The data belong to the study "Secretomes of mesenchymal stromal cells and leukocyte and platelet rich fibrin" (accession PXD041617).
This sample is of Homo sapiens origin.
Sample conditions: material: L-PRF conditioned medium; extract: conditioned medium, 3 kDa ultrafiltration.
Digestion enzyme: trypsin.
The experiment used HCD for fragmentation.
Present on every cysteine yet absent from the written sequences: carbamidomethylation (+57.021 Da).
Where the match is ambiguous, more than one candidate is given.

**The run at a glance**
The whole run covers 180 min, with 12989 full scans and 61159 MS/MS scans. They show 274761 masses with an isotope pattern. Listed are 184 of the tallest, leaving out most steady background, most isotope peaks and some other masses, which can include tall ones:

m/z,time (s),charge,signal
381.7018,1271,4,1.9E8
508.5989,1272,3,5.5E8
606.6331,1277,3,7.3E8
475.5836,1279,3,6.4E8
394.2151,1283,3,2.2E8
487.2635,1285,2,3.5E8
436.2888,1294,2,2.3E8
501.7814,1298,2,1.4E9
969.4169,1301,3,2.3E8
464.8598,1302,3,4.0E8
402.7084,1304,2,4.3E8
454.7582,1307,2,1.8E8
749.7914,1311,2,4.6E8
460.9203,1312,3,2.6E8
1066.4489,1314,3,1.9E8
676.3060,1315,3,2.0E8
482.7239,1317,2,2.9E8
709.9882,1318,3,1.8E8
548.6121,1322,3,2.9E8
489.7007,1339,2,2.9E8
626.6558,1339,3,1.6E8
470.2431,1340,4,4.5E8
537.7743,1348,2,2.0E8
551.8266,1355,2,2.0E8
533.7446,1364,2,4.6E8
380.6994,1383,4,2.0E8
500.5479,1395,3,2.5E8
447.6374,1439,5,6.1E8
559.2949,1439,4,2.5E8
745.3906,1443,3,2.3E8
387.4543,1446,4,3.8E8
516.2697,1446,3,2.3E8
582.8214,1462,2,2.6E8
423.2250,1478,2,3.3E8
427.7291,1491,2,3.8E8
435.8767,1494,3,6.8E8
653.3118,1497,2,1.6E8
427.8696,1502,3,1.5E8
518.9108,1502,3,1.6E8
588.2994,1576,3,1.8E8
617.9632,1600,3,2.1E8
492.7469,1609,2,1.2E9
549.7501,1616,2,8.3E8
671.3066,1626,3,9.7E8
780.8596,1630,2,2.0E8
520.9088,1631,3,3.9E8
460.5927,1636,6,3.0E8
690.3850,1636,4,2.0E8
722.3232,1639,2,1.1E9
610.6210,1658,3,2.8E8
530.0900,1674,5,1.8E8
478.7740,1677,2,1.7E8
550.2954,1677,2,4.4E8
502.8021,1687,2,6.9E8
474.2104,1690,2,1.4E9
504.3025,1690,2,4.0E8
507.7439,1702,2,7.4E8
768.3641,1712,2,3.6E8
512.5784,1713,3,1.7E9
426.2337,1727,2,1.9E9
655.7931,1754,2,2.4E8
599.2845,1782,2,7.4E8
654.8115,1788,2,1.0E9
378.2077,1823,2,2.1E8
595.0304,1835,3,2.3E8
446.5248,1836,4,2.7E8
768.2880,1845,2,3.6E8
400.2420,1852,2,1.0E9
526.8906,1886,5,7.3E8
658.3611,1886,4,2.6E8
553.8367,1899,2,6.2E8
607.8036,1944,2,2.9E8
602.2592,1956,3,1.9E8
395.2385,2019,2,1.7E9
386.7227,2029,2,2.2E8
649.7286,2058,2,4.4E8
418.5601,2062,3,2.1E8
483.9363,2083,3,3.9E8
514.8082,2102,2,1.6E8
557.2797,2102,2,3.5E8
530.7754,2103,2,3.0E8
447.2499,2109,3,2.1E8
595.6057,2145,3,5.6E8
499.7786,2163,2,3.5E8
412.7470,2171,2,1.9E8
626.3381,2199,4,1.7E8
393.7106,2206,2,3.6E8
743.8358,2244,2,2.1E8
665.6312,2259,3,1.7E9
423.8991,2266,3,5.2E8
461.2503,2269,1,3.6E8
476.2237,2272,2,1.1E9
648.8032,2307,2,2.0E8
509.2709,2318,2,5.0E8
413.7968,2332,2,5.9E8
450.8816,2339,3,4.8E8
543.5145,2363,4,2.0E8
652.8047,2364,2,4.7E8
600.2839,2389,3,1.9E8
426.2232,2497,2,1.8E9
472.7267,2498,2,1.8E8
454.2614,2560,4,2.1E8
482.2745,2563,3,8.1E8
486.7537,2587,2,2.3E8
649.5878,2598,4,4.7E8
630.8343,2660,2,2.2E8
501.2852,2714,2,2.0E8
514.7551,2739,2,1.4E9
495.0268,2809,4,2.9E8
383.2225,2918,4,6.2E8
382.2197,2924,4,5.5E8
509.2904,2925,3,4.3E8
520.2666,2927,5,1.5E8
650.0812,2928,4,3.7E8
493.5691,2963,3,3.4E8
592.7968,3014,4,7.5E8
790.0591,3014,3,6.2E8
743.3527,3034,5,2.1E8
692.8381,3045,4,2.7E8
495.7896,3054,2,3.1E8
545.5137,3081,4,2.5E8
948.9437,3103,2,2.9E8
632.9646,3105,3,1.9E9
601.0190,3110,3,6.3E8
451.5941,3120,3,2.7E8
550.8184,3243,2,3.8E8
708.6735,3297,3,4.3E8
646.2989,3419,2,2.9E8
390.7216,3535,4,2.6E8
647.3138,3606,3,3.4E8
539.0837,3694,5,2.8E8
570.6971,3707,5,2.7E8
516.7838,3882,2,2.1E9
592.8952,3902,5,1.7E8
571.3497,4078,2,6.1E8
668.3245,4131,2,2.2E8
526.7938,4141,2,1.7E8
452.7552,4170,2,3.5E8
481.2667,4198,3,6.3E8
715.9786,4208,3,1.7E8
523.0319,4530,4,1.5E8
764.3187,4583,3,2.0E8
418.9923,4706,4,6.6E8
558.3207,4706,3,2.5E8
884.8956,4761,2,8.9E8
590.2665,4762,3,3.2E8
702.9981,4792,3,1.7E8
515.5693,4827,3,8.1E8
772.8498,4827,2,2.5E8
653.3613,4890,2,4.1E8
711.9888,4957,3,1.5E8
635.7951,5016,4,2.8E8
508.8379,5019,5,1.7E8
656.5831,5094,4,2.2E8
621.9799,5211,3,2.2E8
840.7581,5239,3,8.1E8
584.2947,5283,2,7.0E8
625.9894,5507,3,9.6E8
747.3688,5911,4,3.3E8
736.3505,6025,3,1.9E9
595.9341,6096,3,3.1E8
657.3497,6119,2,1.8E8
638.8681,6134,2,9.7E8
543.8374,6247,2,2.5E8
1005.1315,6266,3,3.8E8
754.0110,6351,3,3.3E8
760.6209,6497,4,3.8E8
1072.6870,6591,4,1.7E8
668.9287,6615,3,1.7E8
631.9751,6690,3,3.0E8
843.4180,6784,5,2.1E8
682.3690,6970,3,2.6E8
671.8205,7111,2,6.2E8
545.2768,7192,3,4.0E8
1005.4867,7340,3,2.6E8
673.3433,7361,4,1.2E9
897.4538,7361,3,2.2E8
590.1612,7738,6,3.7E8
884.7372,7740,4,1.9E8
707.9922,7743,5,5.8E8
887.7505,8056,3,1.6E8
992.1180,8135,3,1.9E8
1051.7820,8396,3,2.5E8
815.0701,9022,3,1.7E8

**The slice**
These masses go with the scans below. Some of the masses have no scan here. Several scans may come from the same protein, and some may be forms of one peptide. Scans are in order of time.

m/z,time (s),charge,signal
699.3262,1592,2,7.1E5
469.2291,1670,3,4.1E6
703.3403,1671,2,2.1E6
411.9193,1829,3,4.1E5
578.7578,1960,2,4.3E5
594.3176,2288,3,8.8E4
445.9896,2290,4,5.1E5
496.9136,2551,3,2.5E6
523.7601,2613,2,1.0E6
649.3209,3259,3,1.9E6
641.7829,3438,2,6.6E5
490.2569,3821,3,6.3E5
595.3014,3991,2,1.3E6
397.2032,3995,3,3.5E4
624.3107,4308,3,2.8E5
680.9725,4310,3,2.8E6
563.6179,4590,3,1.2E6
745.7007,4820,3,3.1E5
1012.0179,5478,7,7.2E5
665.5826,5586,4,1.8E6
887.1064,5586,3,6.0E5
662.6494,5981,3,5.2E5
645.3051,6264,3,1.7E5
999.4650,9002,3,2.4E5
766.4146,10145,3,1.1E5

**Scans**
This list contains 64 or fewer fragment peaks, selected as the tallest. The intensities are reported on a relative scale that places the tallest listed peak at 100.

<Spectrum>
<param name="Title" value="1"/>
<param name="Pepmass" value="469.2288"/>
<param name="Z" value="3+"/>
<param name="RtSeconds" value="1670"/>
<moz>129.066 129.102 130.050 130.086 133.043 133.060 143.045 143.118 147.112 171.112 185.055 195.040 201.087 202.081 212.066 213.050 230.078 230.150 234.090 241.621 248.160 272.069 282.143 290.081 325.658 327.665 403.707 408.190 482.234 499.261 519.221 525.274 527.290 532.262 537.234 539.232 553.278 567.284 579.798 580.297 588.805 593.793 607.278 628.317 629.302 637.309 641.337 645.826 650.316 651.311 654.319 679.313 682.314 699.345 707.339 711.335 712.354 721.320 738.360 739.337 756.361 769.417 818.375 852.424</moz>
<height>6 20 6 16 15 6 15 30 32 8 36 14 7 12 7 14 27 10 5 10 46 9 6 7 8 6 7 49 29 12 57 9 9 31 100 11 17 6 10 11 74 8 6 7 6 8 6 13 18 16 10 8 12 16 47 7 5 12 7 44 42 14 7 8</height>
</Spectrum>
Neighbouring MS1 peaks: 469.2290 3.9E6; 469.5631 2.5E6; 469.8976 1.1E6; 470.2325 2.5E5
What each peak is: 129.102 is y(1)-H2O, 130.086 is y(1)-NH3, 133.043 is Imm-C(cam), 143.118 is int. GL-CO, 147.112 is y(1), 171.112 is int. GL, 201.087 is int. AE, 202.081 is a(2), 212.066 is b(2)-H2O, 213.050 is b(2)-NH3, 230.078 is b(2), 230.150 is y(2)-H2O, 241.621 is b(4)-NH3++, 248.160 is y(2), 272.069 is int. EC-H2O, 290.081 is int. EC, 325.658 is y(5)++, 408.190 is y(3), 482.234 is b(4)-NH3, 499.261 is b(4), 519.221 is y(4)-H2O, 532.262 is y(9)++, 537.234 is y(4), 553.278 is b(5)-NH3, 579.798 is y(10)-H2O++, 580.297 is y(10)-NH3++, 588.805 is y(10)++, 637.309 is y(11)-NH3++, 645.826 is y(11)++, 650.316 is y(5), 682.314 is b(6)-NH3, 699.345 is b(6), 707.339 is y(6), 738.360 is b(7)-H2O, 739.337 is b(7)-NH3, 756.361 is b(7), 818.375 is y(7)-H2O, 852.424 is b(8)-NH3
Proposed peptides:
1. DNLRAEGLECTK - secure, 99%
Source protein: von Willebrand factor (VWF, P04275)

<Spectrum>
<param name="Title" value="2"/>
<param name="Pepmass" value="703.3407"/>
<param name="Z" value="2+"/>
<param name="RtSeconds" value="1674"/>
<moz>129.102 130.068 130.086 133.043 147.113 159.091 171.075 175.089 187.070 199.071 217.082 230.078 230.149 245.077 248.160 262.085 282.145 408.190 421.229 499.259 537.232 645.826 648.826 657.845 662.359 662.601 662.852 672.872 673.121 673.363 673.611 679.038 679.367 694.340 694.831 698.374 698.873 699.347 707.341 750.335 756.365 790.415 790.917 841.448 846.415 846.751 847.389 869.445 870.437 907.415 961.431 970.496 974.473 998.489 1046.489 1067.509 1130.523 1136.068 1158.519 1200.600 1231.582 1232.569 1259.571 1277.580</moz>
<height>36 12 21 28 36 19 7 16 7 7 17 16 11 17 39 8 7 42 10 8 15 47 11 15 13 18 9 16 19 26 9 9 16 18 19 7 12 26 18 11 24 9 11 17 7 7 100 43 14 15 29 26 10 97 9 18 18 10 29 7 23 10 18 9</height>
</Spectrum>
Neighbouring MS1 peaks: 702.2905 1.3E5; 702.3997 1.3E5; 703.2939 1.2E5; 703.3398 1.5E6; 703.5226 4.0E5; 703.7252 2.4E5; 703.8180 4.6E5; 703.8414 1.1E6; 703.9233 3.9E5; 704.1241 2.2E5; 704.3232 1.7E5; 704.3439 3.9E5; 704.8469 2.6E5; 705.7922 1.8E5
The same neutral mass as scan 1, at another charge and at about the same time. Recurring here: scan 1's b(6), b(7), y(1), y(2), y(3), y(4), y(6) and y(11)++.
What each peak is: 129.102 is y(1)-H2O, 130.086 is y(1)-NH3, 133.043 is Imm-C(cam), 147.113 is y(1), 187.070 is int. EG, 230.078 is b(2), 230.149 is y(2)-H2O, 248.160 is y(2), 262.085 is int. CT, 408.190 is y(3), 499.259 is b(4), 537.232 is y(4), 645.826 is y(11)++, 694.340 is parent-H2O++, 694.831 is parent-NH3++, 699.347 is b(6), 707.341 is y(6), 756.365 is b(7), 841.448 is a(8), 869.445 is b(8), 907.415 is y(8), 970.496 is a(9), 998.489 is b(9), 1046.489 is y(9)-NH3, 1130.523 is a(10), 1158.519 is b(10), 1259.571 is b(11)
Proposed peptides:
1. DNLRAEGLECTK - secure, 99%
Source protein: von Willebrand factor (VWF, P04275)

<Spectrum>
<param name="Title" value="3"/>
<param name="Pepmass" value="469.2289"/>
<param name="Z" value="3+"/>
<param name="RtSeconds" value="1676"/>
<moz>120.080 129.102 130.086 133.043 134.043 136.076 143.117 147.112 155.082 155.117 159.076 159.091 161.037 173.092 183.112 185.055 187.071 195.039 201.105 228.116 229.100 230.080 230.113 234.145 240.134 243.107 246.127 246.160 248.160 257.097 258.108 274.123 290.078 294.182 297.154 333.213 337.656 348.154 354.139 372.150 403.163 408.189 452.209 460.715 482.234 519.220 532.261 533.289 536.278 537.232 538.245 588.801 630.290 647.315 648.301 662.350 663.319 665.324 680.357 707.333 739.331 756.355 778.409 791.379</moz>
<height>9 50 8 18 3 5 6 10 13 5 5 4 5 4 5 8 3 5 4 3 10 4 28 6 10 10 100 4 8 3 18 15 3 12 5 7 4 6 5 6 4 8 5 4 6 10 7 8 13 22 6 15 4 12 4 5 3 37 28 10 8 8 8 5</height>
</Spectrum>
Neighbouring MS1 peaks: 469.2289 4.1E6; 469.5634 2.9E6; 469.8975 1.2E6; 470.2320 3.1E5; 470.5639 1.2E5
The same precursor as scan 1 and at about the same time. The peaks in common include scan 1's b(7), y(1), y(2), y(3), y(4), y(6), y(9)++ and y(10)++.
What each peak is: 129.102 is y(1)-H2O, 130.086 is y(1)-NH3, 133.043 is Imm-C(cam), 147.112 is y(1), 230.080 is b(2), 248.160 is y(2), 408.189 is y(3), 482.234 is b(4)-NH3, 519.220 is y(4)-H2O, 532.261 is y(9)++, 537.232 is y(4), 588.801 is y(10)++, 630.290 is b(11)++, 707.333 is y(6), 739.331 is b(7)-NH3, 756.355 is b(7)
Proposed peptides:
1. DNLRAEGLECTK - secure, 99%
Source protein: von Willebrand factor (VWF, P04275)

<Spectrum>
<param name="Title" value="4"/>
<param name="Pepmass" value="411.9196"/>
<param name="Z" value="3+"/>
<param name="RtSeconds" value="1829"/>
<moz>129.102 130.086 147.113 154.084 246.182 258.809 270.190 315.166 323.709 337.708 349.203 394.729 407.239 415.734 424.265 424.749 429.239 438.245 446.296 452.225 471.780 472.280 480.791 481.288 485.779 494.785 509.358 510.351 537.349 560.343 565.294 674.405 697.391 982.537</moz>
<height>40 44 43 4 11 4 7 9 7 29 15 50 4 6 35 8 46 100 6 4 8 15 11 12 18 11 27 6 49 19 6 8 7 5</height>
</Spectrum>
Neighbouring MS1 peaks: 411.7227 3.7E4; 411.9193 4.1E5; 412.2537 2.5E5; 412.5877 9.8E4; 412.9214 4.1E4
What each peak is: 129.102 is y(1)-H2O, 130.086 is y(1)-NH3, 147.113 is y(1), 246.182 is y(2), 270.190 is b(2), 315.166 is int. NSL, 337.708 is b(6)++, 349.203 is y(6)++, 394.729 is b(7)++, 407.239 is b(4)-NH3, 424.265 is b(4), 429.239 is b(8)-H2O++, 438.245 is b(8)++, 446.296 is y(4), 452.225 is int. LHNS, 485.779 is b(9)-H2O++, 494.785 is b(9)++, 509.358 is a(5), 537.349 is b(5), 560.343 is y(5), 674.405 is b(6), 697.391 is y(6)
Proposed peptides:
1. RLPGLHNSLVK - secure, 99%
Source protein: von Willebrand factor (VWF, P04275)

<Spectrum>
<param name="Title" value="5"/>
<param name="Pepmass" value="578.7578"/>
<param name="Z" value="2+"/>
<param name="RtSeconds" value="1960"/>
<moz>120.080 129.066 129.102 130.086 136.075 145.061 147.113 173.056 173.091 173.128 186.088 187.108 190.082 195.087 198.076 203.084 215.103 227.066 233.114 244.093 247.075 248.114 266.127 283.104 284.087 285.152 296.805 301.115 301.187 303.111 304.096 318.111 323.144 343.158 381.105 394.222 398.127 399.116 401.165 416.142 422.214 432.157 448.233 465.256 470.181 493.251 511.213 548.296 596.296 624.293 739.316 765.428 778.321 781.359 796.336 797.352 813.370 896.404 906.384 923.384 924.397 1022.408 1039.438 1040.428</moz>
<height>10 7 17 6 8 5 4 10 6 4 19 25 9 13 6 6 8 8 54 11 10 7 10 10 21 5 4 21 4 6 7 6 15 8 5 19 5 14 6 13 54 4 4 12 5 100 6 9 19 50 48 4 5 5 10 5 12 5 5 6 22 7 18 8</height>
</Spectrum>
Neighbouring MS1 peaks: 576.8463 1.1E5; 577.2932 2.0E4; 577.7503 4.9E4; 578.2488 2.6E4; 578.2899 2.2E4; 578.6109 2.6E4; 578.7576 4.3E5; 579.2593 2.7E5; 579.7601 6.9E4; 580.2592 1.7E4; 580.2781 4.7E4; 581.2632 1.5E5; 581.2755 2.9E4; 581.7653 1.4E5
What each peak is: 129.066 is int. GA, 145.061 is int. DG-CO, 173.056 is int. DG, 186.088 is int. GQ, 195.087 is b(2), 203.084 is int. AM, 215.103 is y(2)-H2O, 233.114 is y(2), 244.093 is int. QD, 247.075 is int. MD, 248.114 is b(3)-H2O, 266.127 is b(3), 301.115 is int. DGQ, 304.096 is int. MDG, 318.111 is int. AMD, 323.144 is b(4), 343.158 is y(3)-H2O, 394.222 is a(5), 401.165 is y(4)-NH3, 416.142 is int. DGQD, 422.214 is b(5), 432.157 is int. MDGQ, 465.256 is a(6), 493.251 is b(6), 511.213 is b(11)-H2O++, 596.296 is a(7), 624.293 is b(7), 739.316 is b(8), 778.321 is b(9)-H2O, 796.336 is b(9), 896.404 is a(10), 906.384 is b(10)-H2O, 924.397 is b(10), 1022.408 is b(11)-NH3, 1039.438 is b(11)
Proposed peptides:
1. HGAGVAMDGQDV - secure, 99%
Source protein: von Willebrand factor (VWF, P04275)

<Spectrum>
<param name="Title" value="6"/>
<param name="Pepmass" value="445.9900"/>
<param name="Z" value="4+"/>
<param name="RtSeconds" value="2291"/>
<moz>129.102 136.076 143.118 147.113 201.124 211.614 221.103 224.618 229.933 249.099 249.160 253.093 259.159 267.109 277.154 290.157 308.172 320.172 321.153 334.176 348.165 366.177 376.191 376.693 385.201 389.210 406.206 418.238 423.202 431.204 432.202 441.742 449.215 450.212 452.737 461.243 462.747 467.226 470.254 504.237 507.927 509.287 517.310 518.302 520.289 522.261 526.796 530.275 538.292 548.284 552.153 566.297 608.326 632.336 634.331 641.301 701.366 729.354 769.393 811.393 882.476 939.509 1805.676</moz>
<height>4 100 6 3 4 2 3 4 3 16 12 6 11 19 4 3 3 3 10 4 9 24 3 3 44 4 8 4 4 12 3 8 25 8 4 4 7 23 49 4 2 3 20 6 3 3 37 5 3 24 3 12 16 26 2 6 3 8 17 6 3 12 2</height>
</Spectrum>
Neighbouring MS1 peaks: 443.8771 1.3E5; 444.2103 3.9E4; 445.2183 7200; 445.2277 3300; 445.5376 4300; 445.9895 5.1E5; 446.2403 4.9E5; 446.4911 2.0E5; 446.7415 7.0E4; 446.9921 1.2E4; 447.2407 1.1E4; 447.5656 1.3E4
What each peak is: 129.102 is y(1)-H2O, 136.076 is Imm-Y, 147.113 is y(1), 201.124 is int. VT, 249.099 is b(2)-H2O, 249.160 is int. YL-CO, 253.093 is int. HD, 259.159 is y(4)++, 267.109 is b(2), 277.154 is int. YL, 308.172 is int. GLH, 334.176 is int. YLG, 348.165 is b(3)-H2O, 366.177 is b(3), 376.191 is y(6)-H2O++, 376.693 is y(6)-NH3++, 385.201 is y(6)++, 418.238 is y(3), 423.202 is int. GLHD, 441.742 is y(7)++, 449.215 is b(4)-H2O, 461.243 is y(8)-H2O++, 467.226 is b(4), 470.254 is y(8)++, 517.310 is y(4), 526.796 is y(9)++, 548.284 is b(5)-H2O, 566.297 is b(5), 608.326 is y(10)++, 632.336 is y(5), 701.366 is a(6), 729.354 is b(6), 769.393 is y(6), 882.476 is y(7), 939.509 is y(8)
Proposed peptides:
1. EHVTVYLGLHDVRDK - secure, 99%
Source protein: Isoform 2 of Mannan-binding lectin serine protease 1 (MASP1, P48740-2)

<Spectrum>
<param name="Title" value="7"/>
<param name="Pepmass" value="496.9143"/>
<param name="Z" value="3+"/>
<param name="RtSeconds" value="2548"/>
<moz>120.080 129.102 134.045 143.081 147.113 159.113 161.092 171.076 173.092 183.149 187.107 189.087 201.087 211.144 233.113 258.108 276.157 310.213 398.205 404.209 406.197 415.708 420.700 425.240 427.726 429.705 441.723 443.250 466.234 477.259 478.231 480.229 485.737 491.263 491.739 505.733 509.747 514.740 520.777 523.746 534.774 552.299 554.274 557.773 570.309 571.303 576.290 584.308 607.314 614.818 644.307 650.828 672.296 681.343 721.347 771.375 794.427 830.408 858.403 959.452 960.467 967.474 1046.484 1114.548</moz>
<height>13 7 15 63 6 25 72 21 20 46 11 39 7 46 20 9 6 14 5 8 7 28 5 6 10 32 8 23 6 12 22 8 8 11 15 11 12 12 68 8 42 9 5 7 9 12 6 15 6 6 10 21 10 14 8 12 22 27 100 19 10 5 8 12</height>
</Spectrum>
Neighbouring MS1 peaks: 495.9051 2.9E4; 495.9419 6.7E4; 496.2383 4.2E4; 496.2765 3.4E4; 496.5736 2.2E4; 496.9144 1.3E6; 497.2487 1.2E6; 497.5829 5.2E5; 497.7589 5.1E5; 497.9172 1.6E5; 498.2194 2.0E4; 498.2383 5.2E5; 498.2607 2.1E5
What each peak is: 120.080 is Imm-F, 134.045 is y(1), 161.092 is a(2), 171.076 is b(2)-H2O, 189.087 is b(2), 233.113 is y(2), 258.108 is b(3)-H2O, 310.213 is int. PLV, 425.240 is y(4)-H2O, 443.250 is y(4), 514.740 is b(9)-H2O++, 523.746 is b(9)++, 557.773 is y(9)++, 607.314 is y(10)++, 650.828 is y(11)++, 967.474 is y(8), 1046.484 is b(9), 1114.548 is y(9)
Proposed peptides:
1. STSVFARCHPLVD - secure, 99%
Source protein: von Willebrand factor (VWF, P04275)

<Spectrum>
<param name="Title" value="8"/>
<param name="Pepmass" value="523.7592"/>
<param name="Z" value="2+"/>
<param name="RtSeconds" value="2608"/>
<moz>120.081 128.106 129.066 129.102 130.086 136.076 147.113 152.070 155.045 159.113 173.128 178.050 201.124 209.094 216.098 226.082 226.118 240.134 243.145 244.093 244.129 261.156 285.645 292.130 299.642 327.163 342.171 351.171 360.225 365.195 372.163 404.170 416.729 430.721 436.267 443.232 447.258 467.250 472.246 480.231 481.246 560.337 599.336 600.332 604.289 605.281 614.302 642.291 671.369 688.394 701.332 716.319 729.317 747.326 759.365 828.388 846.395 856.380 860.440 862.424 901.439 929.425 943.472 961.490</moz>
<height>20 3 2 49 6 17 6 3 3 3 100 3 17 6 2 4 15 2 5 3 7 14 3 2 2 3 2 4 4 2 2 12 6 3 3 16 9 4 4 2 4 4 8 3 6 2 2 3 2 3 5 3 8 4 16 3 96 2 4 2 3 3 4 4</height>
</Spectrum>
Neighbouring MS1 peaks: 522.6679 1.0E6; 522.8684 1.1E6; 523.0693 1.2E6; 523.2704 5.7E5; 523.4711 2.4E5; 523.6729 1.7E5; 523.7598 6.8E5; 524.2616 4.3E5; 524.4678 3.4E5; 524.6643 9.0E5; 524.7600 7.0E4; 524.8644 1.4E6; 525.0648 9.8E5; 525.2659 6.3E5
What each peak is: 173.128 is a(2), 201.124 is b(2), 342.171 is b(6)-H2O++, 351.171 is b(6)++, 404.170 is int. SCR, 443.232 is y(4), 599.336 is y(5), 604.289 is b(5), 701.332 is b(6), 759.365 is y(6), 828.388 is y(7)-H2O, 846.395 is y(7), 901.439 is a(8), 929.425 is b(8)
Proposed peptides:
1. SLSCRPPMV - secure, 99%
Source protein: von Willebrand factor (VWF, P04275)

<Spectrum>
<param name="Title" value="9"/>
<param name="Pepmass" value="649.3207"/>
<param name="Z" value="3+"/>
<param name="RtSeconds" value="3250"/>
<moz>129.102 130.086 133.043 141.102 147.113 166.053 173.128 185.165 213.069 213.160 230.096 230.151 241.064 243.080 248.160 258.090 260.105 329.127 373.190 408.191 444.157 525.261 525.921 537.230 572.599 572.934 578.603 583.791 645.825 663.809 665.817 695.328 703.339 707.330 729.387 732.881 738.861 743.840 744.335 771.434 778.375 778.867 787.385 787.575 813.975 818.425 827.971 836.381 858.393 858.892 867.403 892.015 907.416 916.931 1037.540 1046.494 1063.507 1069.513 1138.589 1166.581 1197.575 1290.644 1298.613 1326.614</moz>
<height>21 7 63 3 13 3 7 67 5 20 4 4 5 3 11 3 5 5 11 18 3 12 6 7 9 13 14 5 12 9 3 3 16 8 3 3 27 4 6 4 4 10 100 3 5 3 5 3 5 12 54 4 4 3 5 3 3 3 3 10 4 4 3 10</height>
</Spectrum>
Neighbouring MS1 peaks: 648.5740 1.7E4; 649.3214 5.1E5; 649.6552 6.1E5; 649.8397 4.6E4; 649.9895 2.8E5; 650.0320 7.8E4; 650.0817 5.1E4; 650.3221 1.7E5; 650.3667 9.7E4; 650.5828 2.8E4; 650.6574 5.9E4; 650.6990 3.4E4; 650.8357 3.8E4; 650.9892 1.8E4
Against scan 2, this peptide measures about 540.27 Da heavier. The peaks in common include scan 2's y(1), y(2), y(3), y(4), y(6), y(8) and y(11)++.
What each peak is: 129.102 is y(1)-H2O, 130.086 is y(1)-NH3, 133.043 is Imm-C(cam), 147.113 is y(1), 185.165 is a(2), 213.160 is b(2), 230.096 is int. CP-CO, 230.151 is y(2)-H2O, 248.160 is y(2), 258.090 is int. CP, 260.105 is int. VC, 329.127 is int. CPA, 373.190 is b(3), 408.191 is y(3), 444.157 is int. CPAD, 525.261 is y(14)+++, 537.230 is y(4), 578.603 is y(15)+++, 645.825 is y(11)++, 703.339 is y(12)++, 707.330 is y(6), 738.861 is y(13)++, 778.375 is y(14)-H2O++, 778.867 is y(14)-NH3++, 787.385 is y(14)++, 836.381 is y(7), 858.393 is y(15)-H2O++, 858.892 is y(15)-NH3++, 867.403 is y(15)++, 907.416 is y(8), 916.931 is y(16)++, 1046.494 is y(9)-NH3, 1063.507 is y(9), 1290.644 is y(11)
Proposed peptides:
1. LVCPADNLRAEGLECTK - secure, 99%
Source protein: von Willebrand factor (VWF, P04275)

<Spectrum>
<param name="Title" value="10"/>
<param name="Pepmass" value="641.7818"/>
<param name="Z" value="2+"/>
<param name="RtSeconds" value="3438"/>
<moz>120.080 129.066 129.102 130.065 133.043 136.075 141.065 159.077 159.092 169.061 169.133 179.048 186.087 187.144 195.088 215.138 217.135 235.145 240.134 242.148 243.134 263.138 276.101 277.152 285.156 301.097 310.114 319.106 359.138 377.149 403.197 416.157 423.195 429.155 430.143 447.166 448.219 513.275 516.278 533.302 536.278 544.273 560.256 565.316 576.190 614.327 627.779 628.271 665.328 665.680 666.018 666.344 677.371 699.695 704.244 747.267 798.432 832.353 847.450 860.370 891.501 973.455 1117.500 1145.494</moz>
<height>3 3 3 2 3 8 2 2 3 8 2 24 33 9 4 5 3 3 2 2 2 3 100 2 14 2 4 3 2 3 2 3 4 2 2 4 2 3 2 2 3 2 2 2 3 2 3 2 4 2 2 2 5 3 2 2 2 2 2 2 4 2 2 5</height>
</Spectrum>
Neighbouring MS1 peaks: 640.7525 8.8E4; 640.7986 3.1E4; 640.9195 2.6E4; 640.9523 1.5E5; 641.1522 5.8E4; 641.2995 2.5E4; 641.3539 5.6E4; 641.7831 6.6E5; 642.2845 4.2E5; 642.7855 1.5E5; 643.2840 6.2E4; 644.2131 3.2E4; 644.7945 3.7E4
What each peak is: 133.043 is Imm-C(cam), 136.075 is Imm-Y, 141.065 is int. GT-H2O, 159.077 is int. GT, 169.061 is b(2)-NH3, 179.048 is y(1), 186.087 is b(2), 235.145 is int. VY-CO, 242.148 is int. LQ, 263.138 is int. VY, 276.101 is y(2), 277.152 is int. YL, 285.156 is b(3), 301.097 is int. CGT-H2O, 319.106 is int. CGT, 359.138 is y(3)-H2O, 377.149 is y(3), 416.157 is y(4)-H2O, 447.166 is int. QCGT, 448.219 is b(4), 544.273 is b(5)-NH3, 576.190 is y(5)-H2O, 704.244 is y(6)-H2O
Proposed peptides:
1. GQVYLQCGTPC - secure, 99%
Source protein: von Willebrand factor (VWF, P04275)

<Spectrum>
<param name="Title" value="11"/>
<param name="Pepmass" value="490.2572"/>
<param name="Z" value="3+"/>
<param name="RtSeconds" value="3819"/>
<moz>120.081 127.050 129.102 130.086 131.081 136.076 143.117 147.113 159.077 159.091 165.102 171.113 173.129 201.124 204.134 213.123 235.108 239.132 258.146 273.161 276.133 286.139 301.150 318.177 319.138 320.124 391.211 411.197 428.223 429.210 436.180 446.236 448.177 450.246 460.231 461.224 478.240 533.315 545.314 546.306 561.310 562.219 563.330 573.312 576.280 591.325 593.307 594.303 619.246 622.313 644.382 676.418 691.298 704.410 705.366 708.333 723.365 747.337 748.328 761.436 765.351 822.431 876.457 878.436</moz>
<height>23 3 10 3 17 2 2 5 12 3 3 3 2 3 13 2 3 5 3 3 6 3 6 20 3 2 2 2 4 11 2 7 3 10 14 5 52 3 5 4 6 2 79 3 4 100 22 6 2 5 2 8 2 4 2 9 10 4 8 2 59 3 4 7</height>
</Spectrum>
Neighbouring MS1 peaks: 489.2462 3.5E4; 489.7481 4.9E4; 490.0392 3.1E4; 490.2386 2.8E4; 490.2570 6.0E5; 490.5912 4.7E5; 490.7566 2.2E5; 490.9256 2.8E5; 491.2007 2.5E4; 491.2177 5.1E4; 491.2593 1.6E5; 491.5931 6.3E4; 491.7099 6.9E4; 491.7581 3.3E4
What each peak is: 120.081 is Imm-F, 129.102 is y(1)-H2O, 130.086 is y(1)-NH3, 143.117 is int. IG-CO, 147.113 is y(1), 171.113 is int. IG, 173.129 is int. SI-CO, 201.124 is int. SI, 204.134 is y(2), 235.108 is int. SF, 276.133 is int. FQ, 286.139 is int. IGD, 301.150 is y(3)-NH3, 318.177 is y(3), 320.124 is int. GDF, 391.211 is b(3), 428.223 is y(4)-H2O, 429.210 is y(4)-NH3, 446.236 is y(4), 450.246 is a(4), 460.231 is b(4)-H2O, 478.240 is b(4), 563.330 is a(5), 573.312 is b(5)-H2O, 576.280 is y(5)-NH3, 591.325 is b(5), 593.307 is y(5), 676.418 is a(6), 691.298 is y(6)-NH3, 704.410 is b(6), 708.333 is y(6), 747.337 is y(7)-H2O, 748.328 is y(7)-NH3, 761.436 is b(7), 765.351 is y(7), 876.457 is b(8), 878.436 is y(8)
Proposed peptides:
1. RSFSIIGDFQNGK - secure, 99%
Source protein: von Willebrand factor (VWF, P04275)

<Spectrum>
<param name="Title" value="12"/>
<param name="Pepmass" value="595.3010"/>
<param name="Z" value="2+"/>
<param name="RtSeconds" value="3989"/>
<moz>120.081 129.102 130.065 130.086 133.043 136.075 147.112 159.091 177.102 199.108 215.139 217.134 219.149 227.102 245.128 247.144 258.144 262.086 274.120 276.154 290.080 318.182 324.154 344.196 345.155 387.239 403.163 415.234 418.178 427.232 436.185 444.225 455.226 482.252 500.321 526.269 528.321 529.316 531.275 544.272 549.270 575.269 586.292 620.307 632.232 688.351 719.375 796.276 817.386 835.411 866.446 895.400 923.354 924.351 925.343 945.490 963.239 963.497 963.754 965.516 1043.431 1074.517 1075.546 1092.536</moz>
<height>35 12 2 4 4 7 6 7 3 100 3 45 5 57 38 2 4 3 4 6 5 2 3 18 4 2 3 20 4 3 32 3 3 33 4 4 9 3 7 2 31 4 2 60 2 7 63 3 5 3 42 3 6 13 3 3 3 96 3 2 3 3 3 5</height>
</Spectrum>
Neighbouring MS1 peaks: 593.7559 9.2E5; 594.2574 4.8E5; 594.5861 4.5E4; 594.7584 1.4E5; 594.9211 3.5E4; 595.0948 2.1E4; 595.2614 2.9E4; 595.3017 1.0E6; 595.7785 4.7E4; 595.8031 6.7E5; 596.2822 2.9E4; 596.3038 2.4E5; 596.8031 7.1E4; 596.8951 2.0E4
What each peak is: 120.081 is Imm-F, 129.102 is y(1)-H2O, 130.086 is y(1)-NH3, 133.043 is Imm-C(cam), 147.112 is y(1), 199.108 is a(2), 217.134 is int. PF-CO, 219.149 is int. FV-CO, 227.102 is b(2), 245.128 is int. PF, 247.144 is int. FV, 258.144 is y(2)-H2O, 262.086 is int. CE-CO, 274.120 is int. LC, 276.154 is y(2), 290.080 is int. CE, 318.182 is int. FVA, 324.154 is b(3), 344.196 is int. PFV, 403.163 is int. LCE, 415.234 is int. PFVA, 418.178 is y(3)-H2O, 436.185 is y(3), 444.225 is int. VALC, 482.252 is y(8)++, 528.321 is int. PFVAL, 549.270 is y(4), 586.292 is parent-H2O++, 620.307 is y(5), 688.351 is int. PFVALC, 719.375 is y(6), 866.446 is y(7), 945.490 is y(8)-H2O, 963.497 is y(8), 1092.536 is y(9)
Proposed peptides:
1. PEPFVALCEK - secure, 99%
Source protein: von Willebrand factor (VWF, P04275)

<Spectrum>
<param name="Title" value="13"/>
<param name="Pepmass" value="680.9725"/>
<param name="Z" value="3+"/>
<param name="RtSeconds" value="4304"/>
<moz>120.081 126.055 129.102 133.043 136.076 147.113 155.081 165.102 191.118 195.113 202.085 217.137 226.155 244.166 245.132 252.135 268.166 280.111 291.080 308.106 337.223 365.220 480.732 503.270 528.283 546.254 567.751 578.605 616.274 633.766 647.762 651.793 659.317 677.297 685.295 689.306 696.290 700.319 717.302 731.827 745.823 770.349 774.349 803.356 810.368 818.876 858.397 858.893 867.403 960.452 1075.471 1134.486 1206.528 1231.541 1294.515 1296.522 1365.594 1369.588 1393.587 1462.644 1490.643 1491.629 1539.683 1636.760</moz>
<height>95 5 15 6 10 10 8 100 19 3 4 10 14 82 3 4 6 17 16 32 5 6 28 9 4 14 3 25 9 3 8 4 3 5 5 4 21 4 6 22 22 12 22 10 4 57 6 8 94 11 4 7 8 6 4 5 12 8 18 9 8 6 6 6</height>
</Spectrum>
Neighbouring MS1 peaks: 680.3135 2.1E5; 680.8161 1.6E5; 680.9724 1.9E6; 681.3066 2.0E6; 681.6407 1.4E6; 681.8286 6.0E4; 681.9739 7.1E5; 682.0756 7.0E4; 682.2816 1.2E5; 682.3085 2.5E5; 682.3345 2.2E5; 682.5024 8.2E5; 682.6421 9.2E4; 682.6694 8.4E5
What each peak is: 120.081 is Imm-F, 129.102 is y(1)-H2O, 133.043 is Imm-C(cam), 136.076 is Imm-Y, 147.113 is y(1), 155.081 is int. PG, 195.113 is int. PP, 226.155 is y(2)-H2O, 244.166 is y(2), 252.135 is y(4)++, 268.166 is int. PGL, 280.111 is a(2), 308.106 is b(2), 365.220 is int. PPGL, 480.732 is y(8)++, 503.270 is y(4), 528.283 is int. PPGLY, 546.254 is y(14)+++, 578.605 is y(15)+++, 677.297 is int. PGLYMD, 685.295 is y(11)++, 770.349 is y(13)++, 810.368 is y(14)-NH3++, 818.876 is y(14)++, 858.397 is y(15)-H2O++, 858.893 is y(15)-NH3++, 867.403 is y(15)++, 960.452 is y(8), 1075.471 is y(9), 1206.528 is y(10), 1369.588 is y(11), 1539.683 is y(13), 1636.760 is y(14)
Proposed peptides:
1. FCPPGLYMDERGDCVPK - secure, 99%
Source protein: von Willebrand factor (VWF, P04275)

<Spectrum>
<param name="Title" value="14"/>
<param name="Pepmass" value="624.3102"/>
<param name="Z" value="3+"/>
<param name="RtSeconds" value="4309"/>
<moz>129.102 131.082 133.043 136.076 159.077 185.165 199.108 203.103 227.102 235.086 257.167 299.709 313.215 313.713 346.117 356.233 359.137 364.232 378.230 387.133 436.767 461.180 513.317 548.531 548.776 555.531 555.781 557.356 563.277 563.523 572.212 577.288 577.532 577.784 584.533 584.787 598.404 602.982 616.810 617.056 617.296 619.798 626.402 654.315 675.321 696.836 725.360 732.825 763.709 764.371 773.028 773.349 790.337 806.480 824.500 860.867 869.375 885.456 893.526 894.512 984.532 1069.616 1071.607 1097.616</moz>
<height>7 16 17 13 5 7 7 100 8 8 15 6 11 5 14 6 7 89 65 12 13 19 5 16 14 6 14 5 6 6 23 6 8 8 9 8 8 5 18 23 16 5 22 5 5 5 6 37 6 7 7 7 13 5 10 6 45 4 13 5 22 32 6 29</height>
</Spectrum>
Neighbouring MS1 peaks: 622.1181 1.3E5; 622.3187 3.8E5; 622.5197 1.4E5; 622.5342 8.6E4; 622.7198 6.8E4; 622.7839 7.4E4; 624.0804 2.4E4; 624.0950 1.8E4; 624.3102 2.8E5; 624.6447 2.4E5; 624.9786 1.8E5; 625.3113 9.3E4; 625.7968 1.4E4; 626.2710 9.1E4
What each peak is: 133.043 is Imm-C(cam), 185.165 is a(2), 203.103 is y(2), 346.117 is int. CGQ, 359.137 is int. PTC, 387.133 is int. PEC, 513.317 is b(5), 572.212 is int. PECGQ, 598.404 is a(6), 626.402 is b(6), 824.500 is b(8), 984.532 is b(9), 1069.616 is a(10), 1097.616 is b(10)
Proposed peptides:
1. VLGRSLPTCLPECGQPS - probable, 90%
Source protein: Isoform 2 of Mannan-binding lectin serine protease 1 (MASP1, P48740-2)

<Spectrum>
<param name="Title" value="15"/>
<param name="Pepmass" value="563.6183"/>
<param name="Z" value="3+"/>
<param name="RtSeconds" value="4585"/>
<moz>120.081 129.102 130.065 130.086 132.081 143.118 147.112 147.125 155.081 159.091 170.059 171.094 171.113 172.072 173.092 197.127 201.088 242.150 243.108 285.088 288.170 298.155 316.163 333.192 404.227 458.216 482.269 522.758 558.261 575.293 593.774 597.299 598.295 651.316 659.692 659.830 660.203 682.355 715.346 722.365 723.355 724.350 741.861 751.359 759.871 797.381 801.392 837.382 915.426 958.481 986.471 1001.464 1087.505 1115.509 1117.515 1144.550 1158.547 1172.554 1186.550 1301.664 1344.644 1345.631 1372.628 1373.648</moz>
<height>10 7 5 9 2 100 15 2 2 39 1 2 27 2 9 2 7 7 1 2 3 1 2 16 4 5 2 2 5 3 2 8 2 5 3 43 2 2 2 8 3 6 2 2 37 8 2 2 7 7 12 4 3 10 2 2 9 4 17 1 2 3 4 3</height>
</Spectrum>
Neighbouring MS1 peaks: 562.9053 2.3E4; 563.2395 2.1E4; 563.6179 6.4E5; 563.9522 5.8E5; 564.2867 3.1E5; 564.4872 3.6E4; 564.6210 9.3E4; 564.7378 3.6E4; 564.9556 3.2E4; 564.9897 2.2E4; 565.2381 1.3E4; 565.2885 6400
What each peak is: 120.081 is Imm-F, 129.102 is y(1)-H2O, 130.086 is y(1)-NH3, 143.118 is a(2), 147.112 is y(1), 159.091 is Imm-W, 171.113 is b(2), 172.072 is int. GN, 173.092 is int. AE-CO, 201.088 is int. AE, 242.150 is b(3), 243.108 is int. GNA, 316.163 is y(2)-NH3, 333.192 is y(2), 404.227 is y(3), 482.269 is int. EPRV, 558.261 is y(5)-NH3, 575.293 is y(5), 597.299 is int. PRVED, 651.316 is y(11)-NH3++, 659.830 is y(11)++, 715.346 is y(12)-H2O++, 722.365 is y(6), 724.350 is y(12)++, 751.359 is y(13)-NH3++, 759.871 is y(13)++, 837.382 is y(7)
Proposed peptides:
1. GLAEPRVEDFGNAWK - secure, 99%
Source protein: von Willebrand factor (VWF, P04275)

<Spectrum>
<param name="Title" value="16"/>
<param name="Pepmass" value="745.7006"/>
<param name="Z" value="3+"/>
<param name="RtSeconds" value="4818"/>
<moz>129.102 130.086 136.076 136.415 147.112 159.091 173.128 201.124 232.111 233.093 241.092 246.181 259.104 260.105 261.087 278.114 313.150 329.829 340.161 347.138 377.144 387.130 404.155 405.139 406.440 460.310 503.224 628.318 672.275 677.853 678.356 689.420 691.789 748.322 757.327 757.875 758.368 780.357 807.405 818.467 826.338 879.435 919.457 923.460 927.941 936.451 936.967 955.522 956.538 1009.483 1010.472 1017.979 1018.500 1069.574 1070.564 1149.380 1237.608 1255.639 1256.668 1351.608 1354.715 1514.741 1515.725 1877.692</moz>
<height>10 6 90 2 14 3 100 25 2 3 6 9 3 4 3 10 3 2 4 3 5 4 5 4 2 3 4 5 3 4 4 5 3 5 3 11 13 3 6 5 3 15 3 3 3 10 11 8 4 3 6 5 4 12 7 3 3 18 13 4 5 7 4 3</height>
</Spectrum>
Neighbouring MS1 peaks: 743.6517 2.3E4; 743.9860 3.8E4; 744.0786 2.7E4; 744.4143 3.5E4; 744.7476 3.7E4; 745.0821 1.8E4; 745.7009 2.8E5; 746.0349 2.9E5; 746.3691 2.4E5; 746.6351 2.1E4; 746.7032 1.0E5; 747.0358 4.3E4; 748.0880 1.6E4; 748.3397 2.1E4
What each peak is: 129.102 is y(1)-H2O, 130.086 is y(1)-NH3, 136.076 is Imm-Y, 147.112 is y(1), 159.091 is Imm-W, 173.128 is a(2), 201.124 is b(2), 232.111 is int. VC-CO, 241.092 is int. NGS-H2O, 246.181 is y(2), 259.104 is int. NGS, 260.105 is int. VC, 278.114 is int. YN, 347.138 is int. SVC, 460.310 is y(4), 628.318 is y(10)++, 677.853 is y(11)++, 678.356 is y(11)++ iso1, 689.420 is y(6), 757.875 is y(12)++, 807.405 is y(13)++, 818.467 is y(7), 879.435 is y(15)++, 927.941 is y(16)-NH3++, 936.451 is y(16)++, 955.522 is y(8), 1009.483 is y(17)-NH3++, 1017.979 is y(17)++, 1069.574 is y(9), 1255.639 is y(10), 1354.715 is y(11), 1514.741 is y(12)
Proposed peptides:
1. SLYNGSVCVWNHETQTLVK - secure, 99%
Source protein: Coatomer subunit beta' (COPB2, P35606)

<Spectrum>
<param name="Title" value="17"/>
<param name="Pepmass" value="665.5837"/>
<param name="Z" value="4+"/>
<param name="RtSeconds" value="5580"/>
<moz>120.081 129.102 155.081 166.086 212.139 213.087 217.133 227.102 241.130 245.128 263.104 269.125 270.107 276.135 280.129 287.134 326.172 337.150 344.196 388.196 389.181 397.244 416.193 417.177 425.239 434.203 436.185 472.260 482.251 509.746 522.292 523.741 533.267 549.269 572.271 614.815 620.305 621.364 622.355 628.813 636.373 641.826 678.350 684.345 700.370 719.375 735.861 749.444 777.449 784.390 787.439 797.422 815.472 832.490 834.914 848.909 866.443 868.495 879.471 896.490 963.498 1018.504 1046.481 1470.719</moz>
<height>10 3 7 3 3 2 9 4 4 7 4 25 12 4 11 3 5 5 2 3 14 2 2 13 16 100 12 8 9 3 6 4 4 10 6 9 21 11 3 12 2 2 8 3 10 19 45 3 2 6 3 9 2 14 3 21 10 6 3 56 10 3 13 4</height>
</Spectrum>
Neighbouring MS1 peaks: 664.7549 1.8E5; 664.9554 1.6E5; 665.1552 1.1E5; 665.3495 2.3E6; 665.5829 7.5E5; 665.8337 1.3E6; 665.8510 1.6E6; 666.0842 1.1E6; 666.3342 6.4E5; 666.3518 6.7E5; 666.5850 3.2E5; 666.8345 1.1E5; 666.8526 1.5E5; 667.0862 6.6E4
Relative to scan 12, the neutral mass is about 1469.72 Da heavier. The peaks in common include scan 12's y(3), y(4), y(5), y(6), y(7), y(8) and y(8)++.
What each peak is: 120.081 is Imm-F, 129.102 is y(1)-H2O, 344.196 is int. PFV, 425.239 is int. PLVD, 436.185 is y(3), 482.251 is y(8)++, 522.292 is int. PLVDP, 523.741 is b(9)++, 549.269 is y(4), 572.271 is b(10)++, 620.305 is y(5), 628.813 is b(11)++, 678.350 is b(12)++, 719.375 is y(6), 735.861 is b(13)++, 784.390 is b(14)++, 848.909 is b(15)++, 866.443 is y(7), 963.498 is y(8), 1046.481 is b(9), 1470.719 is b(13)
Proposed peptides:
1. STSVFARCHPLVDPEPFVALCEK - secure, 99%
Source protein: von Willebrand factor (VWF, P04275)

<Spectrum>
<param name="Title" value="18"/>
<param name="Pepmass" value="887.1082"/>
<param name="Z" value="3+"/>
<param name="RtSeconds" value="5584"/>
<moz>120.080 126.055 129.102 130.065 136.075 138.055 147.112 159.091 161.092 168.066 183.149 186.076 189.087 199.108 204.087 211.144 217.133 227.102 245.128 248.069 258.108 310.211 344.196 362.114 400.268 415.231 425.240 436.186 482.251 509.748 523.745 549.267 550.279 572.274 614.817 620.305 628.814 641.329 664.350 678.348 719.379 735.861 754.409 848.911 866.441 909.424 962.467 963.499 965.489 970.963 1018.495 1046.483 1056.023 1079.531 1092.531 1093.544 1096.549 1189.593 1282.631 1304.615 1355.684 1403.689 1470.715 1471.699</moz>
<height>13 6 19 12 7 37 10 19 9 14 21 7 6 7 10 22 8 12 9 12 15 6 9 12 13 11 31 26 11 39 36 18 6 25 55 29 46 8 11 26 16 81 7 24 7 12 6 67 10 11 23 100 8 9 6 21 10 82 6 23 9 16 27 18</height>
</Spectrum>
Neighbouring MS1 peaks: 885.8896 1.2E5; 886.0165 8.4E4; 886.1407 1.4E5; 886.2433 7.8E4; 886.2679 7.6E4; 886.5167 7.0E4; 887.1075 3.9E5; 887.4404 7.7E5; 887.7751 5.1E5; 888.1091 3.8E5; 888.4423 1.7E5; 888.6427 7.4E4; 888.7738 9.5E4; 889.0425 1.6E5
The same neutral mass as scan 17, at another charge and at about the same time. Recurring here: scan 17's b(15)++, y(3), y(4), y(5), y(6), y(7), y(8) and y(8)++.
What each peak is: 120.080 is Imm-F, 129.102 is y(1)-H2O, 147.112 is y(1), 161.092 is a(2), 183.149 is int. PL-CO, 189.087 is b(2), 199.108 is int. PE-CO, 211.144 is int. PL, 217.133 is int. PF-CO, 227.102 is int. PE, 245.128 is int. PF, 258.108 is b(3)-H2O, 310.211 is int. PLV, 344.196 is int. PFV, 415.231 is int. PFVA, 425.240 is int. PLVD, 436.186 is y(3), 482.251 is y(8)++, 523.745 is b(9)++, 549.267 is y(4), 572.274 is b(10)++, 620.305 is y(5), 628.814 is b(11)++, 641.329 is int. PEPFVA, 678.348 is b(12)++, 719.379 is y(6), 735.861 is b(13)++, 848.911 is b(15)++, 866.441 is y(7), 909.424 is b(8), 962.467 is b(17)-NH3++, 963.499 is y(8), 970.963 is b(17)++, 1018.495 is a(9), 1046.483 is b(9), 1056.023 is b(19)++, 1092.531 is y(9), 1189.593 is y(10), 1304.615 is y(11), 1355.684 is b(12), 1403.689 is y(12), 1470.715 is b(13)
Proposed peptides:
1. STSVFARCHPLVDPEPFVALCEK - secure, 99%
Source protein: von Willebrand factor (VWF, P04275)

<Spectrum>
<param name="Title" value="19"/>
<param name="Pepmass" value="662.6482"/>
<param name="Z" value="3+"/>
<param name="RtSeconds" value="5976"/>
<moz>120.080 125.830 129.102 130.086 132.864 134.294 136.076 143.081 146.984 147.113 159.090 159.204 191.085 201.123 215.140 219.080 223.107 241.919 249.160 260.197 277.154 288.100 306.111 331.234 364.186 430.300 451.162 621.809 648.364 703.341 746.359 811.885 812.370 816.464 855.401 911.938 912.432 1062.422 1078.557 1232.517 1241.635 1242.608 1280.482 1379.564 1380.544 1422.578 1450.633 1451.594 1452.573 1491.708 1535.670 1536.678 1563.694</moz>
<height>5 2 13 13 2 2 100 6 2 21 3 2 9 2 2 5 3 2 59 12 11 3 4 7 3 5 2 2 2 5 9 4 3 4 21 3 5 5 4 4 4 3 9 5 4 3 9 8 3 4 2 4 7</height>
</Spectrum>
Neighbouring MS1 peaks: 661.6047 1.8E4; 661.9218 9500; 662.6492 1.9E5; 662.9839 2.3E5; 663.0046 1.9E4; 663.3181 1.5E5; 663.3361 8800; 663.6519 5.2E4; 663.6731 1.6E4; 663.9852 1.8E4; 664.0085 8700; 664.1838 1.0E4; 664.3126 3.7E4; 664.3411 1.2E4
What each peak is: 120.080 is Imm-F, 129.102 is y(1)-H2O, 130.086 is y(1)-NH3, 136.076 is Imm-Y, 147.113 is y(1), 191.085 is int. SM-CO, 201.123 is int. LS, 219.080 is int. SM, 249.160 is a(2), 260.197 is y(2), 277.154 is b(2), 288.100 is int. SMS-H2O, 306.111 is int. SMS, 331.234 is y(3), 364.186 is b(3), 430.300 is y(4), 746.359 is y(12)++, 811.885 is y(13)++, 816.464 is y(7), 855.401 is y(14)++, 911.938 is y(15)++, 912.432 is y(15)++ iso1, 1078.557 is y(9), 1241.635 is y(10), 1491.708 is y(12)
Proposed peptides:
1. YLSMSYYFDRDDVALK - secure, 99%
Source protein: Ferritin heavy chain (FTH1, P02794)

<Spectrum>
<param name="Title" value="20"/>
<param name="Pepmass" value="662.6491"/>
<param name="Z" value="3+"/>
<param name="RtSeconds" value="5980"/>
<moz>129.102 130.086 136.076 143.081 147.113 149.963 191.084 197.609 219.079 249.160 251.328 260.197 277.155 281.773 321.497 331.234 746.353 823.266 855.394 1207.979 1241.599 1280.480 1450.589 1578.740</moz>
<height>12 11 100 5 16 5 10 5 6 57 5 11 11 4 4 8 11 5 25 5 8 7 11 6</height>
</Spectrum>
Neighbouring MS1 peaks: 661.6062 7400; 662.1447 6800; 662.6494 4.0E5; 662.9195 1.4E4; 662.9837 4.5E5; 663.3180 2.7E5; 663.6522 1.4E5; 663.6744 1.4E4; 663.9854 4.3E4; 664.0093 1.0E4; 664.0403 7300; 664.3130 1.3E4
The same precursor as scan 19 and at about the same time. Shared peaks include that scan's b(2), y(1), y(2), y(3), y(12)++ and y(14)++.
What each peak is: 129.102 is y(1)-H2O, 130.086 is y(1)-NH3, 136.076 is Imm-Y, 147.113 is y(1), 191.084 is int. SM-CO, 219.079 is int. SM, 249.160 is a(2), 260.197 is y(2), 277.155 is b(2), 331.234 is y(3), 746.353 is y(12)++, 855.394 is y(14)++
Proposed peptides:
1. YLSMSYYFDRDDVALK - probable, 90%
Source protein: Ferritin heavy chain (FTH1, P02794)

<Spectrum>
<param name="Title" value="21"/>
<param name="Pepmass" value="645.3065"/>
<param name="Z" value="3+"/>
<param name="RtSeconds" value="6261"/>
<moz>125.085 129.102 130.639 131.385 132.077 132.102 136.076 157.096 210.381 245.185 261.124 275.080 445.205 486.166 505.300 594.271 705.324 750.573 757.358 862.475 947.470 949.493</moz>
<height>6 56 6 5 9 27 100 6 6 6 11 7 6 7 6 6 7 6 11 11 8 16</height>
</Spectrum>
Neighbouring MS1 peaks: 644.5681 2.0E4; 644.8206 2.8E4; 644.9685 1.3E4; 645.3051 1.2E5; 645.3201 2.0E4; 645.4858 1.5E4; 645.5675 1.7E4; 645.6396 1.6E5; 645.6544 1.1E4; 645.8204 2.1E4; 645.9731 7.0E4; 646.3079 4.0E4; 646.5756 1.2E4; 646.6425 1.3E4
What each peak is: 129.102 is a(2), 132.102 is y(1), 136.076 is Imm-Y, 157.096 is b(2), 245.185 is y(2), 261.124 is int. PY, 275.080 is int. NC, 505.300 is y(4), 949.493 is y(9)
Proposed peptides:
1. GVNCIDYYSGGDKPYLI - probable, 90%
Source protein: Coatomer subunit beta' (COPB2, P35606)

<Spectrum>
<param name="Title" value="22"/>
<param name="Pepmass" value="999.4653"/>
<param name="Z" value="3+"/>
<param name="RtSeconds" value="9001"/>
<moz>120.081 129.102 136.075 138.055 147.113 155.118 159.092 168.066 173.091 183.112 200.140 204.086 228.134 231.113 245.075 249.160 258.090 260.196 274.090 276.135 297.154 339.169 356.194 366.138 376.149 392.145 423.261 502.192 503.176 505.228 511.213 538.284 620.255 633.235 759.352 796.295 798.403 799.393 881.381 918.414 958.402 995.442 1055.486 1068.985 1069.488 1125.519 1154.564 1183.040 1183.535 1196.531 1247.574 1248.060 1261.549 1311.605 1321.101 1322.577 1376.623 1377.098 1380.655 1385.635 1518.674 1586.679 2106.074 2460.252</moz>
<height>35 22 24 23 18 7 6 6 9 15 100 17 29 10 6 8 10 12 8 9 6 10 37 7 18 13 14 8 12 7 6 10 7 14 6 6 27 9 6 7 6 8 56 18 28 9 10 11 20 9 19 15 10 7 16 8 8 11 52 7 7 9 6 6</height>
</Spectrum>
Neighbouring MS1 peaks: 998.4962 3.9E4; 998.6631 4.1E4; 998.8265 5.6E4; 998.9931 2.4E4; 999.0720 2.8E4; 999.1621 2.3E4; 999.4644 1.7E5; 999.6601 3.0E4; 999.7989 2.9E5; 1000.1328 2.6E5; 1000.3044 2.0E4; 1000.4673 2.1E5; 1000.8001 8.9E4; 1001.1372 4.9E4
What each peak is: 120.081 is Imm-F, 129.102 is y(1)-H2O, 136.075 is Imm-Y, 147.113 is y(1), 200.140 is a(2), 228.134 is b(2), 245.075 is int. ED, 258.090 is int. PC, 260.196 is y(2), 276.135 is int. QF, 339.169 is b(3)-NH3, 356.194 is b(3), 376.149 is int. PYD, 392.145 is int. FED, 423.261 is y(3), 505.228 is int. FEDI, 538.284 is y(4), 633.235 is int. PCPYD, 759.352 is y(12)++, 796.295 is int. PCPYDY, 798.403 is y(6), 881.381 is y(14)++, 995.442 is y(16)++, 1055.486 is y(8), 1068.985 is y(17)++, 1069.488 is y(17)++ iso1, 1125.519 is y(18)++, 1154.564 is y(9), 1183.040 is y(19)++, 1183.535 is y(19)++ iso1, 1247.574 is y(20)++, 1321.101 is y(21)++, 1376.623 is y(22)-NH3++, 1380.655 is y(11)
Proposed peptides:
1. NLQFEDIFDIEDHPEVPCPYDYIK - secure, 99%
Source protein: Isoform 2 of Mannan-binding lectin serine protease 1 (MASP1, P48740-2) (or a close relative)

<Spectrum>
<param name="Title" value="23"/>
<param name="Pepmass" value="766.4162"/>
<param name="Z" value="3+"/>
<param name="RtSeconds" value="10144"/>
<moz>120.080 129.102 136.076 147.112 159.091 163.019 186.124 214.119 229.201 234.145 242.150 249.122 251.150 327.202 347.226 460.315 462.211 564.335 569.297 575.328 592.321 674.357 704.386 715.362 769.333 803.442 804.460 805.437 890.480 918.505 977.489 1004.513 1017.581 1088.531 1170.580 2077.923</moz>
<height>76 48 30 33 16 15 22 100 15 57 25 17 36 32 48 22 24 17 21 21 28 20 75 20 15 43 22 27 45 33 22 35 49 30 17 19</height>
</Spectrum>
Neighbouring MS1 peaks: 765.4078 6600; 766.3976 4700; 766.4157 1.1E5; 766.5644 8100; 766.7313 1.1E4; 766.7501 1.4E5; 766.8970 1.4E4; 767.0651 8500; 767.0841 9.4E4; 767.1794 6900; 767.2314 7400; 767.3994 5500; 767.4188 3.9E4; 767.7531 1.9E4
What each peak is: 120.080 is Imm-F, 129.102 is y(1)-H2O, 147.112 is y(1), 186.124 is a(2), 214.119 is b(2), 234.145 is y(2), 242.150 is int. LQ, 251.150 is int. HL, 327.202 is b(3), 347.226 is y(3), 460.315 is y(4), 569.297 is b(5), 575.328 is y(5), 704.386 is y(6), 803.442 is y(7), 805.437 is b(7), 890.480 is y(8), 918.505 is b(8), 977.489 is y(17)-NH3++, 1004.513 is y(9), 1017.581 is b(9)
Proposed peptides:
1. (carb)-GLLQNVHLVFENSVEDILSK - probable, 85%
2. none of these - outside chance, 15%
Source protein: Thrombospondin-2 (THBS2, P35442)

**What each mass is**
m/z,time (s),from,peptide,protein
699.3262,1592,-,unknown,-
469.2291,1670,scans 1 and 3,DNLRAEGLECTK,VWF
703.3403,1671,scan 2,DNLRAEGLECTK,VWF
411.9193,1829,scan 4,RLPGLHNSLVK,VWF
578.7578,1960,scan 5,HGAGVAMDGQDV,VWF
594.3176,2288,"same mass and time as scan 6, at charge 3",EHVTVYLGLHDVRDK,MASP1
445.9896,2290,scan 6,EHVTVYLGLHDVRDK,MASP1
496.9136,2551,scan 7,STSVFARCHPLVD,VWF
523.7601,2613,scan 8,SLSCRPPMV,VWF
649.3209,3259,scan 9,LVCPADNLRAEGLECTK,VWF
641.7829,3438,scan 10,GQVYLQCGTPC,VWF
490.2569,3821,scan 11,RSFSIIGDFQNGK,VWF
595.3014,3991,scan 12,PEPFVALCEK,VWF
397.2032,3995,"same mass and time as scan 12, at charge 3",PEPFVALCEK,VWF
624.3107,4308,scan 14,VLGRSLPTCLPECGQPS,MASP1
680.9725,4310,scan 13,FCPPGLYMDERGDCVPK,VWF
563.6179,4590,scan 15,GLAEPRVEDFGNAWK,VWF
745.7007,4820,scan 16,SLYNGSVCVWNHETQTLVK,COPB2
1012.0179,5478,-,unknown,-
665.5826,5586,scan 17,STSVFARCHPLVDPEPFVALCEK,VWF
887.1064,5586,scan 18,STSVFARCHPLVDPEPFVALCEK,VWF
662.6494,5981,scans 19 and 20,YLSMSYYFDRDDVALK,FTH1
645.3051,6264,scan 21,GVNCIDYYSGGDKPYLI,COPB2
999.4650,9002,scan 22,NLQFEDIFDIEDHPEVPCPYDYIK,MASP1 (or a close relative)
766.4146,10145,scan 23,(carb)-GLLQNVHLVFENSVEDILSK,THBS2

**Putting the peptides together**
- Scans 1, 2, 3, 4, 5, 7, 8, 9, 10, 11, 12, 13, 15, 17 and 18: 12 peptides of von Willebrand factor (VWF, P04275). These scans cover residues 68-80, 230-252, 447-457, 460-471, 540-554, 655-665, 688-704, 764-772 and 774-790 of its 2813 residues.
- Scans 6, 14 and 22: 3 peptides of Isoform 2 of Mannan-binding lectin serine protease 1 (MASP1, P48740-2). These scans cover residues 225-248, 424-440 and 514-528 of its 728 residues. 1 of the peptides could also come from a close relative.
- Scans 16 and 21: 2 peptides of Coatomer subunit beta' (COPB2, P35606). These scans cover residues 33-51 and 187-203 of its 906 residues.